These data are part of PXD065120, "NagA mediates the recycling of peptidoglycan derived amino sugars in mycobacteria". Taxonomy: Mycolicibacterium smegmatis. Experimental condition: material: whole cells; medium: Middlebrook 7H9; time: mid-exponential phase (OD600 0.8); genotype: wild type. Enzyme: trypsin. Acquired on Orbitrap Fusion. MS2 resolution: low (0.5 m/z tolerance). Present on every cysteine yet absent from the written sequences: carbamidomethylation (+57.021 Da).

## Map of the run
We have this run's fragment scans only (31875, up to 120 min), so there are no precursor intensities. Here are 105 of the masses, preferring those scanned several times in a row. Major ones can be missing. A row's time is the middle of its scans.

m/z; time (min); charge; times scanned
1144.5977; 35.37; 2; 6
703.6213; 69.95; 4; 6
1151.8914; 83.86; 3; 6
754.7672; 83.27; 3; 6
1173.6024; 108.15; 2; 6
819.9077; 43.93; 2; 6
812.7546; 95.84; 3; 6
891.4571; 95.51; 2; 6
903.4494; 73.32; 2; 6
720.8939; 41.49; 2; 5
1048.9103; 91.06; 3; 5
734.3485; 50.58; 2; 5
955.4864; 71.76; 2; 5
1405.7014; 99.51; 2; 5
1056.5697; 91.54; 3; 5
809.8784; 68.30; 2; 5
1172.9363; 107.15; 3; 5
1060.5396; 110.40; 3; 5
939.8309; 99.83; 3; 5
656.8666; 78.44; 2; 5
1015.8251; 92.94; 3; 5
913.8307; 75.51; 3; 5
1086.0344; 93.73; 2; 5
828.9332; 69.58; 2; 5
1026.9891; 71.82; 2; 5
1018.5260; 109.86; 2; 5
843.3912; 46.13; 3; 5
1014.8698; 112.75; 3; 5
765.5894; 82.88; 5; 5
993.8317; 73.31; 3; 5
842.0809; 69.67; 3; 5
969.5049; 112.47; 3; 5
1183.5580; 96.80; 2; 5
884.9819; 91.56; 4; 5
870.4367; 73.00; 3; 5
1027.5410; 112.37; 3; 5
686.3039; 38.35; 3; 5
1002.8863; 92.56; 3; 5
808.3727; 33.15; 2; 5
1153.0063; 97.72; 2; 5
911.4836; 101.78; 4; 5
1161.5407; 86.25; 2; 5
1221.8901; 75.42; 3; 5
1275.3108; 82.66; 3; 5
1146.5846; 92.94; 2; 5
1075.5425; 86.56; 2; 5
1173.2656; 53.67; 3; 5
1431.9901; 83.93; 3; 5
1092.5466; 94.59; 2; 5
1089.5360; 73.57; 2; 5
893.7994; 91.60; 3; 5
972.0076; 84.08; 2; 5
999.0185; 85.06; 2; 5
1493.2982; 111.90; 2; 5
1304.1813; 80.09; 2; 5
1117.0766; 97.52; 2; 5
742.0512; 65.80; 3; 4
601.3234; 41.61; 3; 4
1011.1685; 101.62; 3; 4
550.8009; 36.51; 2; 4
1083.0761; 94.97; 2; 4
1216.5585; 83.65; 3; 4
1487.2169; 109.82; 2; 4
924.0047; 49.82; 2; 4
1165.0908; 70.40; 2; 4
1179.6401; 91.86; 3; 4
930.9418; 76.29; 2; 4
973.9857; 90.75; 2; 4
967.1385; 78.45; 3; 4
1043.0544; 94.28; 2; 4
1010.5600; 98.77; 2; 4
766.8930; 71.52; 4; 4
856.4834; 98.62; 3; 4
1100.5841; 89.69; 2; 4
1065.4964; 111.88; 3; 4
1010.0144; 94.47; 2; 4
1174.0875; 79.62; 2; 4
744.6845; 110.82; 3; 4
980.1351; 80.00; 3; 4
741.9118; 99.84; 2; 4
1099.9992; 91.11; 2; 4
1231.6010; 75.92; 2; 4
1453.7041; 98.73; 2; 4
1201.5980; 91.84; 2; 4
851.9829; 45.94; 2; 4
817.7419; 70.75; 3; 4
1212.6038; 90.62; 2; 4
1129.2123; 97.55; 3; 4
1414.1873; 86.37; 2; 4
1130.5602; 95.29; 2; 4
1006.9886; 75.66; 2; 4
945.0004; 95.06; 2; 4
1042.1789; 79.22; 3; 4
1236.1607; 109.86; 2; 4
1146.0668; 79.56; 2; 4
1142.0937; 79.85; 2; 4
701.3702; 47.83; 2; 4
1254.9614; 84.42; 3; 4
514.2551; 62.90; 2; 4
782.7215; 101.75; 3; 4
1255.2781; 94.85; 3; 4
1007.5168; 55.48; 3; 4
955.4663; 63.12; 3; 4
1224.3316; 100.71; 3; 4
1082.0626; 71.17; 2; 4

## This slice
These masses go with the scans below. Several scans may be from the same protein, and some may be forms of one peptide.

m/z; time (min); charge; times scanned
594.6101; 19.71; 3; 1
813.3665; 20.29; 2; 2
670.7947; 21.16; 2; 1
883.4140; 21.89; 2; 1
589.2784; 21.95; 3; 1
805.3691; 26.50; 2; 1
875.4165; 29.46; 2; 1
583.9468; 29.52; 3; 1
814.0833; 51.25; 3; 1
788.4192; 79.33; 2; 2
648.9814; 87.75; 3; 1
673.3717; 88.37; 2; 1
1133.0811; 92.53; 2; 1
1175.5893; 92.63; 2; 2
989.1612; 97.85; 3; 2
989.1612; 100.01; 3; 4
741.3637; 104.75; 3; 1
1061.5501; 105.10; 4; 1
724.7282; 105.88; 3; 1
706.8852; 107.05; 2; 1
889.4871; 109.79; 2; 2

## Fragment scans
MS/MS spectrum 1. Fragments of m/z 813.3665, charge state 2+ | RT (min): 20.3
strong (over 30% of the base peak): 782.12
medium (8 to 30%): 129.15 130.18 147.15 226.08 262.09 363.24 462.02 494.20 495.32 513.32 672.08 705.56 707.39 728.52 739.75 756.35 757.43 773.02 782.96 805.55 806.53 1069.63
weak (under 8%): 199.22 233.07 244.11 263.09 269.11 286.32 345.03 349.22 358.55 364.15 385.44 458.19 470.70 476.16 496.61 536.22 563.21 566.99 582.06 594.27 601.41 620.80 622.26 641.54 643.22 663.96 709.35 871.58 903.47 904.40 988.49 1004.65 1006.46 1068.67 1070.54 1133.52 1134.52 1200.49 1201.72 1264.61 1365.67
Putative peptide: ERVQGADM(+15.99)TQMTDK
Certainty: 99%
Runners-up: -
From: Broad-specificity linear acyl-CoA dehydrogenase FadE5 (fadE5, Q3L887)
Peaks accounted for:
129.15 y1-H2O
147.15 y1
244.11 y2-H2O
262.09 y2
269.11 b2-NH3
363.24 y3
364.15 y3 13C
476.16 y4-H2O
494.20 y4
513.32 b4
622.26 y5
756.35 b7
903.47 b8

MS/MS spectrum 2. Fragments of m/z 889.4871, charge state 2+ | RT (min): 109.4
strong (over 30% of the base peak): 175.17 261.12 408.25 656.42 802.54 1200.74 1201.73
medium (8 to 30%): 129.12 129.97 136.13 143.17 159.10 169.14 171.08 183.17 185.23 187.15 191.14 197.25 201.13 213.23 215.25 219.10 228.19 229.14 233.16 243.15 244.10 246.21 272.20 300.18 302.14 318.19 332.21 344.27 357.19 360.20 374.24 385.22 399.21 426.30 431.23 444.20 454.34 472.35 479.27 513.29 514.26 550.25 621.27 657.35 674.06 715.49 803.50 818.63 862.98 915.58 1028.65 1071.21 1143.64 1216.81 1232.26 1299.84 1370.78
Putative peptide: FLM(+15.99)AVGDLLSGWLLAR
Certainty: 99%
Runners-up: -
From: Broad-specificity linear acyl-CoA dehydrogenase FadE5 (fadE5, Q3L887)
Peaks accounted for:
159.10 imm. W
175.17 y1
228.19 y2-H2O
229.14 y2-NH3
233.16 a2
243.15 b2-H2O
246.21 y2
261.12 b2
408.25 b3
454.34 y4-H2O
472.35 y4
479.27 b4
550.25 a5
715.49 y6
802.54 y7
803.50 y7 13C
915.58 y8
1028.65 y9
1143.64 y10
1200.74 y11
1201.73 y11 13C
1299.84 y12
1370.78 y13

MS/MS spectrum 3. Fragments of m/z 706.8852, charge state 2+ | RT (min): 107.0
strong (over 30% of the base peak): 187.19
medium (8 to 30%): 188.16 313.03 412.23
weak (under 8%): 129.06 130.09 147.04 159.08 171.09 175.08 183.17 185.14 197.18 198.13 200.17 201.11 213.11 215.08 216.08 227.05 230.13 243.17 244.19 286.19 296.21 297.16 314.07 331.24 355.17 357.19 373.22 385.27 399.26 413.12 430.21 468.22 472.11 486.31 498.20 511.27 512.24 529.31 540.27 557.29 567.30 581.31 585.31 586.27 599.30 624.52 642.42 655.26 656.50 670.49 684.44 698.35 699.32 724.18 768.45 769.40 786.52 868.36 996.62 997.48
Putative peptide: DNTVVLSGVELVPA
Certainty: 99%
Runners-up: -
From: MaoC-like dehydratase (MSMEI_5782, I7FLM5)
Peaks accounted for:
187.19 y2
213.11 b2-NH3
230.13 b2
286.19 y3
313.03 b3-H2O
331.24 b3
399.26 y4
412.23 b4-H2O
430.21 b4
511.27 b5-H2O
512.24 b5-NH3
529.31 b5
624.52 b6-H2O
642.42 b6
768.45 b8-H2O
769.40 b8-NH3
786.52 b8
997.48 b10-NH3

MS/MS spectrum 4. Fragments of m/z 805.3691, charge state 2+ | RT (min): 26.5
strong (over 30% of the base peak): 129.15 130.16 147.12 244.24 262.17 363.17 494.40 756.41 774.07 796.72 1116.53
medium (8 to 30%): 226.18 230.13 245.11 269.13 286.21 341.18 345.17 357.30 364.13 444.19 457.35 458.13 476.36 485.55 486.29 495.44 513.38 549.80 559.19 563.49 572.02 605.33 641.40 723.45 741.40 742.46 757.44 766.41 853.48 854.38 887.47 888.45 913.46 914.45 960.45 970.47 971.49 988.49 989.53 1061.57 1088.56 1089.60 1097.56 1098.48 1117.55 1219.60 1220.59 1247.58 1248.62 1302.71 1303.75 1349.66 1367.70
Against scan 1, the neutral mass is about 15.99 Da lighter. The peaks in common include that scan's b4, b7, y1, y2, y3 and y4. Shifted by that mass: scan 1's b8 to 887.47.
Putative peptide: ERVQGADMTQMTDK
Certainty: 99%
Runners-up: -
From: Broad-specificity linear acyl-CoA dehydrogenase FadE5 (fadE5, Q3L887)
Peaks accounted for:
129.15 y1-H2O
147.12 y1
262.17 y2
269.13 b2-NH3
286.21 b2
345.17 y3-H2O
357.30 a3
363.17 y3
364.13 y3 13C
494.40 y4
495.44 y4 13C
513.38 b4
605.33 y5-NH3
641.40 b6
723.45 y6
756.41 b7
757.44 b7 13C
796.72 precursor-H2O²⁺
854.38 y7
887.47 b8
960.45 a9
970.47 b9-H2O
988.49 b9
989.53 b9 13C
1088.56 a10
1097.56 y10
1098.48 y10 13C
1116.53 b10
1117.55 b10 13C
1219.60 a11
1247.58 b11

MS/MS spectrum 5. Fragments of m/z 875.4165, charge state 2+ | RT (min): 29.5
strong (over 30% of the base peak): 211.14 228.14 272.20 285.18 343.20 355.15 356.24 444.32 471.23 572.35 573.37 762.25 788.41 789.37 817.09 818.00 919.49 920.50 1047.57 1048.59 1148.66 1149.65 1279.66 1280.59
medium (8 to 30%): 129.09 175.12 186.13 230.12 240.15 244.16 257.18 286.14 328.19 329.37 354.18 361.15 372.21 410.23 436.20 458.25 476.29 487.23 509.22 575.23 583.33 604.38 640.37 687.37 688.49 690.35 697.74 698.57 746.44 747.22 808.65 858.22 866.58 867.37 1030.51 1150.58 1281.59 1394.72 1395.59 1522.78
Putative peptide: VQGADMTQMTDKTAPR
Certainty: 99%
Runners-up: -
From: Broad-specificity linear acyl-CoA dehydrogenase FadE5 (fadE5, Q3L887)
Peaks accounted for:
175.12 y1
211.14 b2-NH3
228.14 b2
257.18 a3
272.20 y2
285.18 b3
328.19 a4
343.20 y3
444.32 y4
471.23 b5
572.35 y5
573.37 y5 13C
640.37 y11²⁺
687.37 y6
688.49 y6 13C
762.25 y14²⁺
788.41 y7
866.58 precursor-H2O²⁺
919.49 y8
920.50 y8 13C
1030.51 y9-NH3
1047.57 y9
1048.59 y9 13C
1148.66 y10
1149.65 y10 13C
1279.66 y11
1394.72 y12
1395.59 y12 13C
1522.78 y14

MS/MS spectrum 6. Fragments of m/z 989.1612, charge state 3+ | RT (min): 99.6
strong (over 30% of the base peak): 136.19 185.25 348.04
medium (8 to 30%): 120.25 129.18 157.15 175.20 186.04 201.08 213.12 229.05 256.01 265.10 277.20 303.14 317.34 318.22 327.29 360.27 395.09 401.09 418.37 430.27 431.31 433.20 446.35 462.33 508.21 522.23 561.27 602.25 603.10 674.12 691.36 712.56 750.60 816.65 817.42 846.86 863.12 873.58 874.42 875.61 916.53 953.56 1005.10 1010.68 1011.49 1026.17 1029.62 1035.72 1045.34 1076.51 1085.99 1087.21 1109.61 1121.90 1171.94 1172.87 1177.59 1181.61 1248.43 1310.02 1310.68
Putative peptide: AIYLYTATFQDAEVAQAVHGVDGDLAAR
Certainty: 90%
Runners-up: -
From: Broad-specificity linear acyl-CoA dehydrogenase FadE5 (fadE5, Q3L887)
Peaks accounted for:
120.25 imm. F
136.19 imm. Y
157.15 a2 or y1-H2O
175.20 y1
185.25 b2
317.34 y3
348.04 b3
430.27 y4
602.25 y6
603.10 y6 13C
816.65 y8
873.58 y9
874.42 y9 13C
1010.68 y10
1011.49 y10 13C
1085.99 y21²⁺
1109.61 y11
1171.94 y23²⁺
1310.02 y25²⁺

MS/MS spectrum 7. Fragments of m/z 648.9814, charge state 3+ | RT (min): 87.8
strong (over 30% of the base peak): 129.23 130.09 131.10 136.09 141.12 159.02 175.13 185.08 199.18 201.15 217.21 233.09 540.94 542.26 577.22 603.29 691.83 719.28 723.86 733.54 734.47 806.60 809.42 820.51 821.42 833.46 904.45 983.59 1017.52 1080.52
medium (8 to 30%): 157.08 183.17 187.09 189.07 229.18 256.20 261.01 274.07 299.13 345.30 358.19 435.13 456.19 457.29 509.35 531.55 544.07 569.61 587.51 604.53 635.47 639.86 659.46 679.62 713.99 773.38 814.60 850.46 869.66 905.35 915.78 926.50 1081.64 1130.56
Putative peptide: GTDAEDLLLLADDYQHR
Certainty: 99%
Runners-up: -
From: Tripeptidyl-peptidase B Serine peptidase MEROPS family S33 (MSMEI_4194, I7GBS9)
Peaks accounted for:
136.09 imm. Y
141.12 b2-H2O
157.08 y1-H2O or y2²⁺
159.02 b2
175.13 y1
256.20 b3-H2O
274.07 b3
345.30 b4
456.19 b5-H2O
509.35 y8²⁺
603.29 y4
833.46 y6
904.45 y7
905.35 y7 13C
1017.52 y8
1130.56 y9

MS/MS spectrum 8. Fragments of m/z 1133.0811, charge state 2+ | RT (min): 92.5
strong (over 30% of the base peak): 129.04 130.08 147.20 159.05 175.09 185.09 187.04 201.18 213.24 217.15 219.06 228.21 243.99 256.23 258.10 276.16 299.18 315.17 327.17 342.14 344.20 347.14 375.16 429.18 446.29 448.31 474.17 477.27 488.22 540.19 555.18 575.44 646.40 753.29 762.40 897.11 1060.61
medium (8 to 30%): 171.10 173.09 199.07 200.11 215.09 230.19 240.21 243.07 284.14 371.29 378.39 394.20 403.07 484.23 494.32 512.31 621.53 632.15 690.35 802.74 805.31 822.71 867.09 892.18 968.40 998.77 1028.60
Putative peptide: FAGVVFPGETLSANIWKEDGK
Certainty: 90%
Runners-up: -
From: MaoC-like dehydratase (MSMEI_5782, I7FLM5)
Peaks accounted for:
129.04 y1-H2O
147.20 y1
159.05 imm. W
201.18 b2-H2O
219.06 b2
258.10 b3-H2O
276.16 b3
375.16 b4
448.31 y4
474.17 b5
621.53 b6
690.35 a7
762.40 y6
1060.61 y9

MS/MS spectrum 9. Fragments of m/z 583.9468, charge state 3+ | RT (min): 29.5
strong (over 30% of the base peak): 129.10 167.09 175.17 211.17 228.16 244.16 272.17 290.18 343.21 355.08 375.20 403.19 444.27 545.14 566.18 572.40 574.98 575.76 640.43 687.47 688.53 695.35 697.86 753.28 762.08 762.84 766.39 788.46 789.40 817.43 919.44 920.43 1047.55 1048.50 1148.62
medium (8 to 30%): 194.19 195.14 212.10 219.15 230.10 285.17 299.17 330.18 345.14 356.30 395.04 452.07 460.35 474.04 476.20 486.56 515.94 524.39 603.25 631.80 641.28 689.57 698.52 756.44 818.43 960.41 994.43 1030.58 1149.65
The same neutral mass as scan 5, at another charge and at about the same time. The peaks in common include scan 5's y5, y6, y7, y8, y9, y10, y11²⁺ and y14²⁺.
Putative peptide: VQGADMTQMTDKTAPR
Certainty: 99%
Runners-up: -
From: Broad-specificity linear acyl-CoA dehydrogenase FadE5 (fadE5, Q3L887)
Peaks accounted for:
175.17 y1
211.17 b2-NH3
228.16 b2
272.17 y2
285.17 b3
343.21 y3
444.27 y4
460.35 y8²⁺
524.39 y9²⁺
572.40 y5
574.98 y10²⁺
631.80 y11-NH3²⁺ or y11-H2O²⁺
640.43 y11²⁺
687.47 y6
697.86 y12²⁺
762.08 y14²⁺
788.46 y7
789.40 y7 13C
919.44 y8
920.43 y8 13C
1047.55 y9
1048.50 y9 13C
1148.62 y10
1149.65 y10 13C

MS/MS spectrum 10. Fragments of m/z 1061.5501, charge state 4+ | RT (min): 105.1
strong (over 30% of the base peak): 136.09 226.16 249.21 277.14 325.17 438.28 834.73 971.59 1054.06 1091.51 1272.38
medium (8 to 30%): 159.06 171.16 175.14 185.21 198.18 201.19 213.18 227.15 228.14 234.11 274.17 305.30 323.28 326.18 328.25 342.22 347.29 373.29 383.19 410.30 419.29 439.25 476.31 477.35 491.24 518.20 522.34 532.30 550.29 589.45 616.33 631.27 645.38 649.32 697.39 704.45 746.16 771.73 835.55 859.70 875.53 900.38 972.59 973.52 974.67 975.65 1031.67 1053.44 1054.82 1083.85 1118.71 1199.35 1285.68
Putative peptide: YLVDGTPQVLPTFGNVAASFHMTEPPKVQFPGIDIELSK
Certainty: 90%
Runners-up: -
From: MaoC-like dehydratase (MSMEI_5782, I7FLM5)
Peaks accounted for:
136.09 imm. Y
234.11 y2
249.21 a2
277.14 b2
325.17 b6²⁺
347.29 y3
476.31 y4
491.24 b4
589.45 y5
631.27 b6-H2O
649.32 b6
704.45 y6
834.73 y15²⁺
971.59 y9
972.59 y9 13C
1053.44 y29³⁺
1083.85 y19²⁺
1118.71 y10

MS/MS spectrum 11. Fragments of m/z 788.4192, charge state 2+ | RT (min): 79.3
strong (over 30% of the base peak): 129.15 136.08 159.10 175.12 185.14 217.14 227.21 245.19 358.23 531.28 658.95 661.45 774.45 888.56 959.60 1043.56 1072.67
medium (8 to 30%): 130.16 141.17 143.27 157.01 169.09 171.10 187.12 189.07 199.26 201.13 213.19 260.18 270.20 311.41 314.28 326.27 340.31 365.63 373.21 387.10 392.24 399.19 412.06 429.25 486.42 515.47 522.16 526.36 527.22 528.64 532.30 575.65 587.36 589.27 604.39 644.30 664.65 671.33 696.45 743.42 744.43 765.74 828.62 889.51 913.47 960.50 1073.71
Putative peptide: MGAPFLANIGTASAVR
Certainty: 99%
Runners-up: -
From: Tripeptidyl-peptidase B Serine peptidase MEROPS family S33 (MSMEI_4194, I7GBS9)
Peaks accounted for:
171.10 b2-H2O
175.12 y1
189.07 b2
260.18 b3
486.42 y5-NH3 or b5-H2O
587.36 y6-NH3
604.39 y6
658.95 y13²⁺
661.45 y7
774.45 y8
888.56 y9
889.51 y9 13C
959.60 y10
960.50 y10 13C
1072.67 y11
1073.71 y11 13C

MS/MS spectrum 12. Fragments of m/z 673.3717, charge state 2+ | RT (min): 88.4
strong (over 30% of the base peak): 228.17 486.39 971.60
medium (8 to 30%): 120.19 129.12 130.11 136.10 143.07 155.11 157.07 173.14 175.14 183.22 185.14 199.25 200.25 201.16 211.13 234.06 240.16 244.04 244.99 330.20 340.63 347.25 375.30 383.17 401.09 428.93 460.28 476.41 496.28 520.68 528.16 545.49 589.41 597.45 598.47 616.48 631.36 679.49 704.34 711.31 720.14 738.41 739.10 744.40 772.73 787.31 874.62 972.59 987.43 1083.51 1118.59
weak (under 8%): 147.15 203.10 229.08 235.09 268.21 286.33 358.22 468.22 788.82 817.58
Against scan 10, this peptide measures about 2897.44 Da lighter. The peaks in common include that scan's y2, y4, y5, y6, y9 and y10.
Putative peptide: VQFPGIDIELSK
Certainty: 99%
Runners-up: -
From: MaoC-like dehydratase (MSMEI_5782, I7FLM5)
Peaks accounted for:
120.19 imm. F
129.12 y1-H2O
147.15 y1
200.25 a2
211.13 b2-NH3
228.17 b2
234.06 y2
330.20 y3-NH3
347.25 y3 or a3
358.22 b3-NH3
375.30 b3
476.41 y4
486.39 y9²⁺
589.41 y5
704.34 y6
817.58 y7
874.62 y8
971.60 y9
972.59 y9 13C
1118.59 y10

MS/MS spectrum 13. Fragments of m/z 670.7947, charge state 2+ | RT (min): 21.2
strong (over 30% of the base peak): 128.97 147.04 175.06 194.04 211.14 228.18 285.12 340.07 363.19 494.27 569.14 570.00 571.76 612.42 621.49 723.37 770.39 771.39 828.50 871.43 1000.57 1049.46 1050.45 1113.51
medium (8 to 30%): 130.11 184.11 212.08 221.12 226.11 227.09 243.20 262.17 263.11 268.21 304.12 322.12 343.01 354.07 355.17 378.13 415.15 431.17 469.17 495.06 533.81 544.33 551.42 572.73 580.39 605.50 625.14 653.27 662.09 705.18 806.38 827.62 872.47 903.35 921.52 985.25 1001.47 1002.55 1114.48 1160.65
Compared with scan 1, the neutral mass is about 285.14 Da lighter. The peaks in common include scan 1's y1, y2, y3 and y4. Shifted by that mass: scan 1's b4 to 228.18 (b2 here).
Putative peptide: VQGADM(+15.99)TQMTDK
Certainty: 99%
Runners-up: -
From: Broad-specificity linear acyl-CoA dehydrogenase FadE5 (fadE5, Q3L887)
Peaks accounted for:
147.04 y1
211.14 b2-NH3
228.18 b2
262.17 y2
268.21 b3-NH3
285.12 b3
363.19 y3
494.27 y4
621.49 y11²⁺
662.09 precursor-H2O²⁺
723.37 y6
1113.51 y10
1114.48 y10 13C

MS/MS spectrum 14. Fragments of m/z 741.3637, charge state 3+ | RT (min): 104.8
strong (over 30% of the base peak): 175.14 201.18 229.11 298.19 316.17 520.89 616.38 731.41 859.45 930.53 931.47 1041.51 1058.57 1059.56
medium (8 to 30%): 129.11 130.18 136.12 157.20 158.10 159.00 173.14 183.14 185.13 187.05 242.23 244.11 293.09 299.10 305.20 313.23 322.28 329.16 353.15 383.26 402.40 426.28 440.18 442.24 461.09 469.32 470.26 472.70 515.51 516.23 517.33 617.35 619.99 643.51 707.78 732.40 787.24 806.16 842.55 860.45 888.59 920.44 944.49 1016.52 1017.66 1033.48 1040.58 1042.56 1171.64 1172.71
Putative peptide: IDSLYEGTTAIQAQDFFFR
Certainty: 99%
Runners-up: -
From: Broad-specificity linear acyl-CoA dehydrogenase FadE5 (fadE5, Q3L887)
Peaks accounted for:
136.12 imm. Y
157.20 y1-H2O
175.14 y1
201.18 a2
229.11 b2
298.19 b3-H2O
305.20 y2-NH3
316.17 b3
322.28 y2
469.32 y3
517.33 b10-H2O²⁺
616.38 y4
617.35 y4 13C
731.41 y5
732.40 y5 13C
859.45 y6
860.45 y6 13C
888.59 y15-H2O²⁺
930.53 y7
931.47 y7 13C
1040.58 y8-H2O
1041.51 y8-NH3
1042.56 y8-NH3 13C
1058.57 y8
1059.56 y8 13C
1171.64 y9
1172.71 y9 13C

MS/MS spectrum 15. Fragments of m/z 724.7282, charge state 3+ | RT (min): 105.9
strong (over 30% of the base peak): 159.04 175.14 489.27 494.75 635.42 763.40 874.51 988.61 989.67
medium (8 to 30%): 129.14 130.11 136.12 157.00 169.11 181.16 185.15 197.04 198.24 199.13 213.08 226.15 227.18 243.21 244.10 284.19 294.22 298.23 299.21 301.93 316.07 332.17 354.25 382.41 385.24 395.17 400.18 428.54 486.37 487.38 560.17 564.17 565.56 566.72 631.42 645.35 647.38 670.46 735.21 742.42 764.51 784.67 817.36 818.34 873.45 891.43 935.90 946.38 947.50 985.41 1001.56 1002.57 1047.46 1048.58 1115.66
Putative peptide: APDFEISLPTLPQQALLYR
Certainty: 99%
Runners-up: -
From: MaoC-like dehydratase (MSMEI_5782, I7FLM5)
Peaks accounted for:
136.12 imm. Y
169.11 b2
175.14 y1
226.15 y3²⁺
284.19 b3
382.41 y6²⁺
494.75 y8²⁺
560.17 b5
635.42 y5
645.35 a6
763.40 y6
764.51 y6 13C
873.45 b8
874.51 y7-NH3
891.43 y7
988.61 y8
989.67 y8 13C
1002.57 y17²⁺

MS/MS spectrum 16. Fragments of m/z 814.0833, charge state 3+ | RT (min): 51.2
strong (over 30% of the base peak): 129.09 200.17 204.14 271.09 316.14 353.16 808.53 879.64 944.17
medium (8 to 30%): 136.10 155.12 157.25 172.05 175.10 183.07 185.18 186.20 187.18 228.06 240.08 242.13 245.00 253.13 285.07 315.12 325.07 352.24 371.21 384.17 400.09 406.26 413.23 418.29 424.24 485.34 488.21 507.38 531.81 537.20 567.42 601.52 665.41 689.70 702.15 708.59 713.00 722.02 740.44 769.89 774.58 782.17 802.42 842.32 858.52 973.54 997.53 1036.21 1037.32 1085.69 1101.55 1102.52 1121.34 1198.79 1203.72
Putative peptide: QAAVAIEKLDAGATGADKSFYEGK
Certainty: 99%
Runners-up: -
From: Broad-specificity linear acyl-CoA dehydrogenase FadE5 (fadE5, Q3L887)
Peaks accounted for:
129.09 y1-H2O
136.10 imm. Y
172.05 a2
183.07 b2-NH3
186.20 y2-H2O
200.17 b2
204.14 y2
253.13 b3-H2O
271.09 b3
315.12 y3-H2O
316.14 y3-NH3
352.24 b4-H2O
353.16 b4-NH3
406.26 b8²⁺
424.24 b5-NH3
665.41 b7-H2O
808.53 precursor-H2O³⁺
858.52 y7
879.64 y17²⁺
944.17 y18²⁺
973.54 y8
1036.21 y20²⁺
1085.69 y21²⁺
1101.55 y10
1102.52 y10 13C
1121.34 y22²⁺

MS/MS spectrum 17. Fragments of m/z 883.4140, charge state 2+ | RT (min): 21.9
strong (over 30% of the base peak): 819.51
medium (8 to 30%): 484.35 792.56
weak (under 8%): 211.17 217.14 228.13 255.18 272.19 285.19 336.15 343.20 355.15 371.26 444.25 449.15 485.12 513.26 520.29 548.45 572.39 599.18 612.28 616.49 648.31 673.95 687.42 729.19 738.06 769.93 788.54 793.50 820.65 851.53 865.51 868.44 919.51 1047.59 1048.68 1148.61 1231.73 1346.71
Against scan 9, the neutral mass is about 15.99 Da heavier. Shared peaks include that scan's y3, y4, y5, y6, y7, y8, y9 and y10. Moved by the same mass, divided by the ion's charge: that scan's y14²⁺ to 769.93.
Putative peptide: VQGADM(+15.99)TQMTDKTAPR
Certainty: 99%
Runners-up: -
From: Broad-specificity linear acyl-CoA dehydrogenase FadE5 (fadE5, Q3L887)
Peaks accounted for:
211.17 b2-NH3
228.13 b2
272.19 y2
285.19 b3
343.20 y3
444.25 y4
572.39 y5
687.42 y6
769.93 y14²⁺
788.54 y7
919.51 y8
1047.59 y9
1048.68 y9 13C
1148.61 y10

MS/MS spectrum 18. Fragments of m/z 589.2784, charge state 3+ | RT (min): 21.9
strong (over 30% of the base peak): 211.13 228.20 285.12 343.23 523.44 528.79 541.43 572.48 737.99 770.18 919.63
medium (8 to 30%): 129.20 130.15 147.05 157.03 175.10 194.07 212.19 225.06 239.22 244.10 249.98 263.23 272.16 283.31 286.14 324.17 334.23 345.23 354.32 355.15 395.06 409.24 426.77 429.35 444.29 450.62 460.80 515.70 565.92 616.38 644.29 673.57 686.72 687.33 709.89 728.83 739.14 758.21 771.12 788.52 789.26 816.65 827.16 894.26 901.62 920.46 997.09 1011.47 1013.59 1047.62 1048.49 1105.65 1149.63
The same neutral mass as scan 17, at another charge and at about the same time. Recurring here: that scan's y3, y4, y5, y6, y7, y8, y9 and y14²⁺.
Putative peptide: VQGADM(+15.99)TQMTDKTAPR
Certainty: 98%
Runners-up: -
From: Broad-specificity linear acyl-CoA dehydrogenase FadE5 (fadE5, Q3L887)
Peaks accounted for:
175.10 y1
211.13 b2-NH3
228.20 b2
272.16 y2
285.12 b3
343.23 y3
444.29 y4
572.48 y5
687.33 y6
770.18 y14²⁺
788.52 y7
919.63 y8
920.46 y8 13C
1047.62 y9
1048.49 y9 13C

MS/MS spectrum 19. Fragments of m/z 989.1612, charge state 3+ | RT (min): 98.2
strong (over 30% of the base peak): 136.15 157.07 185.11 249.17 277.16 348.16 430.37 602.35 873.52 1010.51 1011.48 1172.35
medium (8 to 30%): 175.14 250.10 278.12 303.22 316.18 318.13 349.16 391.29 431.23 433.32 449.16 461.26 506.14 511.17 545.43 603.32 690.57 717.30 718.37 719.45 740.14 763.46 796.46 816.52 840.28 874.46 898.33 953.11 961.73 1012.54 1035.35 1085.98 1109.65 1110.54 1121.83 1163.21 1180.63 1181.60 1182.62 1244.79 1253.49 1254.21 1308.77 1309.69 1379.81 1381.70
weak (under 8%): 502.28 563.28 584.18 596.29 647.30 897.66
The same precursor as scan 6. Recurring here: scan 6's y1, y4, y6, y8, y9, y10, y11 and y21²⁺.
Putative peptide: AIYLYTATFQDAEVAQAVHGVDGDLAAR
Certainty: 99%
Runners-up: -
From: Broad-specificity linear acyl-CoA dehydrogenase FadE5 (fadE5, Q3L887)
Peaks accounted for:
136.15 imm. Y
157.07 a2 or y1-H2O
175.14 y1
185.11 b2
348.16 b3
430.37 y4
431.23 y4 13C
433.32 a4
461.26 b4
545.43 y5
584.18 y6-H2O
596.29 a5
602.35 y6
603.32 y6 13C
690.57 y14²⁺ or y20³⁺
717.30 y7
740.14 y15²⁺
796.46 b7
816.52 y8
840.28 y17²⁺
873.52 y9
874.46 y9 13C
961.73 y19²⁺
1010.51 y10
1011.48 y10 13C
1035.35 y20²⁺
1085.98 y21²⁺
1109.65 y11
1110.54 y11 13C
1180.63 y12
1181.60 y12 13C
1182.62 b22²⁺
1253.49 y24²⁺
1308.77 y13
1379.81 y14

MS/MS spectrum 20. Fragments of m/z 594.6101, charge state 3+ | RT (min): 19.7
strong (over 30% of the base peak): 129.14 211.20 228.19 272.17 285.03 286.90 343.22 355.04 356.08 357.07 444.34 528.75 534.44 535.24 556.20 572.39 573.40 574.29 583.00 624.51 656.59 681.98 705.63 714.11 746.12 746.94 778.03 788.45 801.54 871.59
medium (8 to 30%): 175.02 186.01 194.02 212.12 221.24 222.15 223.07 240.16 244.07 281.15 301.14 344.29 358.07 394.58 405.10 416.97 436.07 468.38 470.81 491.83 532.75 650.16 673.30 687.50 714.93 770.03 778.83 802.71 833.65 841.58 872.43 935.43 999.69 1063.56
Against scan 17, the neutral mass is about 16.00 Da heavier. Shared peaks include scan 17's b2, b3, y2, y3, y4, y5, y6 and y7. Moved by the same mass, divided by the ion's charge: that scan's y8 to 935.43, y9 to 1063.56, y14²⁺ to 778.03.
Putative peptide: VQGADM(+15.99)TQM(+15.99)TDKTAPR
Certainty: 99%
Runners-up: -
From: Broad-specificity linear acyl-CoA dehydrogenase FadE5 (fadE5, Q3L887)
Peaks accounted for:
175.02 y1
228.19 b2
272.17 y2
285.03 b3
286.90 y5²⁺
343.22 y3
444.34 y4
468.38 y8²⁺
532.75 y9²⁺
572.39 y5
583.00 y10²⁺
656.59 y11²⁺
687.50 y6
714.11 y12²⁺
778.03 y14²⁺
788.45 y7
935.43 y8
1063.56 y9

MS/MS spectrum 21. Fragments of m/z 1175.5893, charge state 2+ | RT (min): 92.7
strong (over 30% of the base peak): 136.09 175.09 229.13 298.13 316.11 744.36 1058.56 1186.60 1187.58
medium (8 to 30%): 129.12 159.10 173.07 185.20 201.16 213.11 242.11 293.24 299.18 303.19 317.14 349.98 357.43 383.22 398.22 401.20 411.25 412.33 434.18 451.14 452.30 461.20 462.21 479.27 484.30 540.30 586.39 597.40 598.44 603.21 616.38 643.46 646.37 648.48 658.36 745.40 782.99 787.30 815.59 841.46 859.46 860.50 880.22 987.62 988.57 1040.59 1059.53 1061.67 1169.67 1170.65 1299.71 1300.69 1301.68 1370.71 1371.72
Relative to scan 14, this peptide measures about 128.09 Da heavier. The peaks in common include that scan's b2 and b3. Shifted by that mass: scan 14's y1 to 303.19 (y2 here), y3 to 597.40 (y4 here), y4 to 744.36 (y5 here), y5 to 859.46 (y6 here), y6 to 987.62 (y7 here).
Putative peptide: IDSLYEGTTAIQAQDFFFRK
Certainty: 99%
Runners-up: -
From: Broad-specificity linear acyl-CoA dehydrogenase FadE5 (fadE5, Q3L887)
Peaks accounted for:
129.12 y1-H2O
136.09 imm. Y
201.16 a2
229.13 b2
298.13 b3-H2O
303.19 y2
316.11 b3
401.20 a4
411.25 b4-H2O
597.40 y4
744.36 y5
745.40 y5 13C
815.59 y14²⁺
841.46 y6-H2O
859.46 y6
860.50 y6 13C
880.22 y15²⁺
987.62 y7
1040.59 y8-H2O
1058.56 y8
1059.53 y8 13C
1061.67 y18²⁺
1186.60 y9
1299.71 y10
1370.71 y11
1371.72 y11 13C

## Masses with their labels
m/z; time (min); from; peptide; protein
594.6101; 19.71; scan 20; VQGADM(+15.99)TQM(+15.99)TDKTAPR; fadE5
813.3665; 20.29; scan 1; ERVQGADM(+15.99)TQMTDK; fadE5
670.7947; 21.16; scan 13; VQGADM(+15.99)TQMTDK; fadE5
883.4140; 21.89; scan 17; VQGADM(+15.99)TQMTDKTAPR; fadE5
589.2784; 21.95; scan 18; VQGADM(+15.99)TQMTDKTAPR; fadE5
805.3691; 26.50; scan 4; ERVQGADMTQMTDK; fadE5
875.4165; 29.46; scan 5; VQGADMTQMTDKTAPR; fadE5
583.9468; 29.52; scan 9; VQGADMTQMTDKTAPR; fadE5
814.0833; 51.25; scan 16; QAAVAIEKLDAGATGADKSFYEGK; fadE5
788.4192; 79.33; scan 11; MGAPFLANIGTASAVR; Tripeptidyl-peptidase B Serine peptidase MEROPS family S33 (I7GBS9)
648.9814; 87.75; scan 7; GTDAEDLLLLADDYQHR; Tripeptidyl-peptidase B Serine peptidase MEROPS family S33 (I7GBS9)
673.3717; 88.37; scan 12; VQFPGIDIELSK; MaoC-like dehydratase (I7FLM5)
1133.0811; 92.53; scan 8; FAGVVFPGETLSANIWKEDGK; MaoC-like dehydratase (I7FLM5)
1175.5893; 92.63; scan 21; IDSLYEGTTAIQAQDFFFRK; fadE5
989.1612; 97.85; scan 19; AIYLYTATFQDAEVAQAVHGVDGDLAAR; fadE5
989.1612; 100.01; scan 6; AIYLYTATFQDAEVAQAVHGVDGDLAAR; fadE5
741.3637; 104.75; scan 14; IDSLYEGTTAIQAQDFFFR; fadE5
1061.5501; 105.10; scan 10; YLVDGTPQVLPTFGNVAASFHMTEPPKVQFPGIDIELSK; MaoC-like dehydratase (I7FLM5)
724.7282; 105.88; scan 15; APDFEISLPTLPQQALLYR; MaoC-like dehydratase (I7FLM5)
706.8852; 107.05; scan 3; DNTVVLSGVELVPA; MaoC-like dehydratase (I7FLM5)
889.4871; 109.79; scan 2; FLM(+15.99)AVGDLLSGWLLAR; fadE5

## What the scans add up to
- Scans 1, 2, 4, 5, 6, 9, 13, 14, 16, 17, 18, 19, 20 and 21: 8 peptides of Broad-specificity linear acyl-CoA dehydrogenase FadE5 (fadE5, Q3L887). These scans cover residues 325-342, 367-394, 442-461 and 535-574 of its 611 residues.
- Scans 3, 8, 10, 12 and 15: 5 peptides of MaoC-like dehydratase (MSMEI_5782, I7FLM5). These scans cover residues 46-84, 167-185, 242-262 and 273-286 of its 286 residues.
- Scans 7 and 11: 2 peptides of Tripeptidyl-peptidase B Serine peptidase MEROPS family S33 (MSMEI_4194, I7GBS9). These scans cover residues 195-210 and 355-371 of its 516 residues.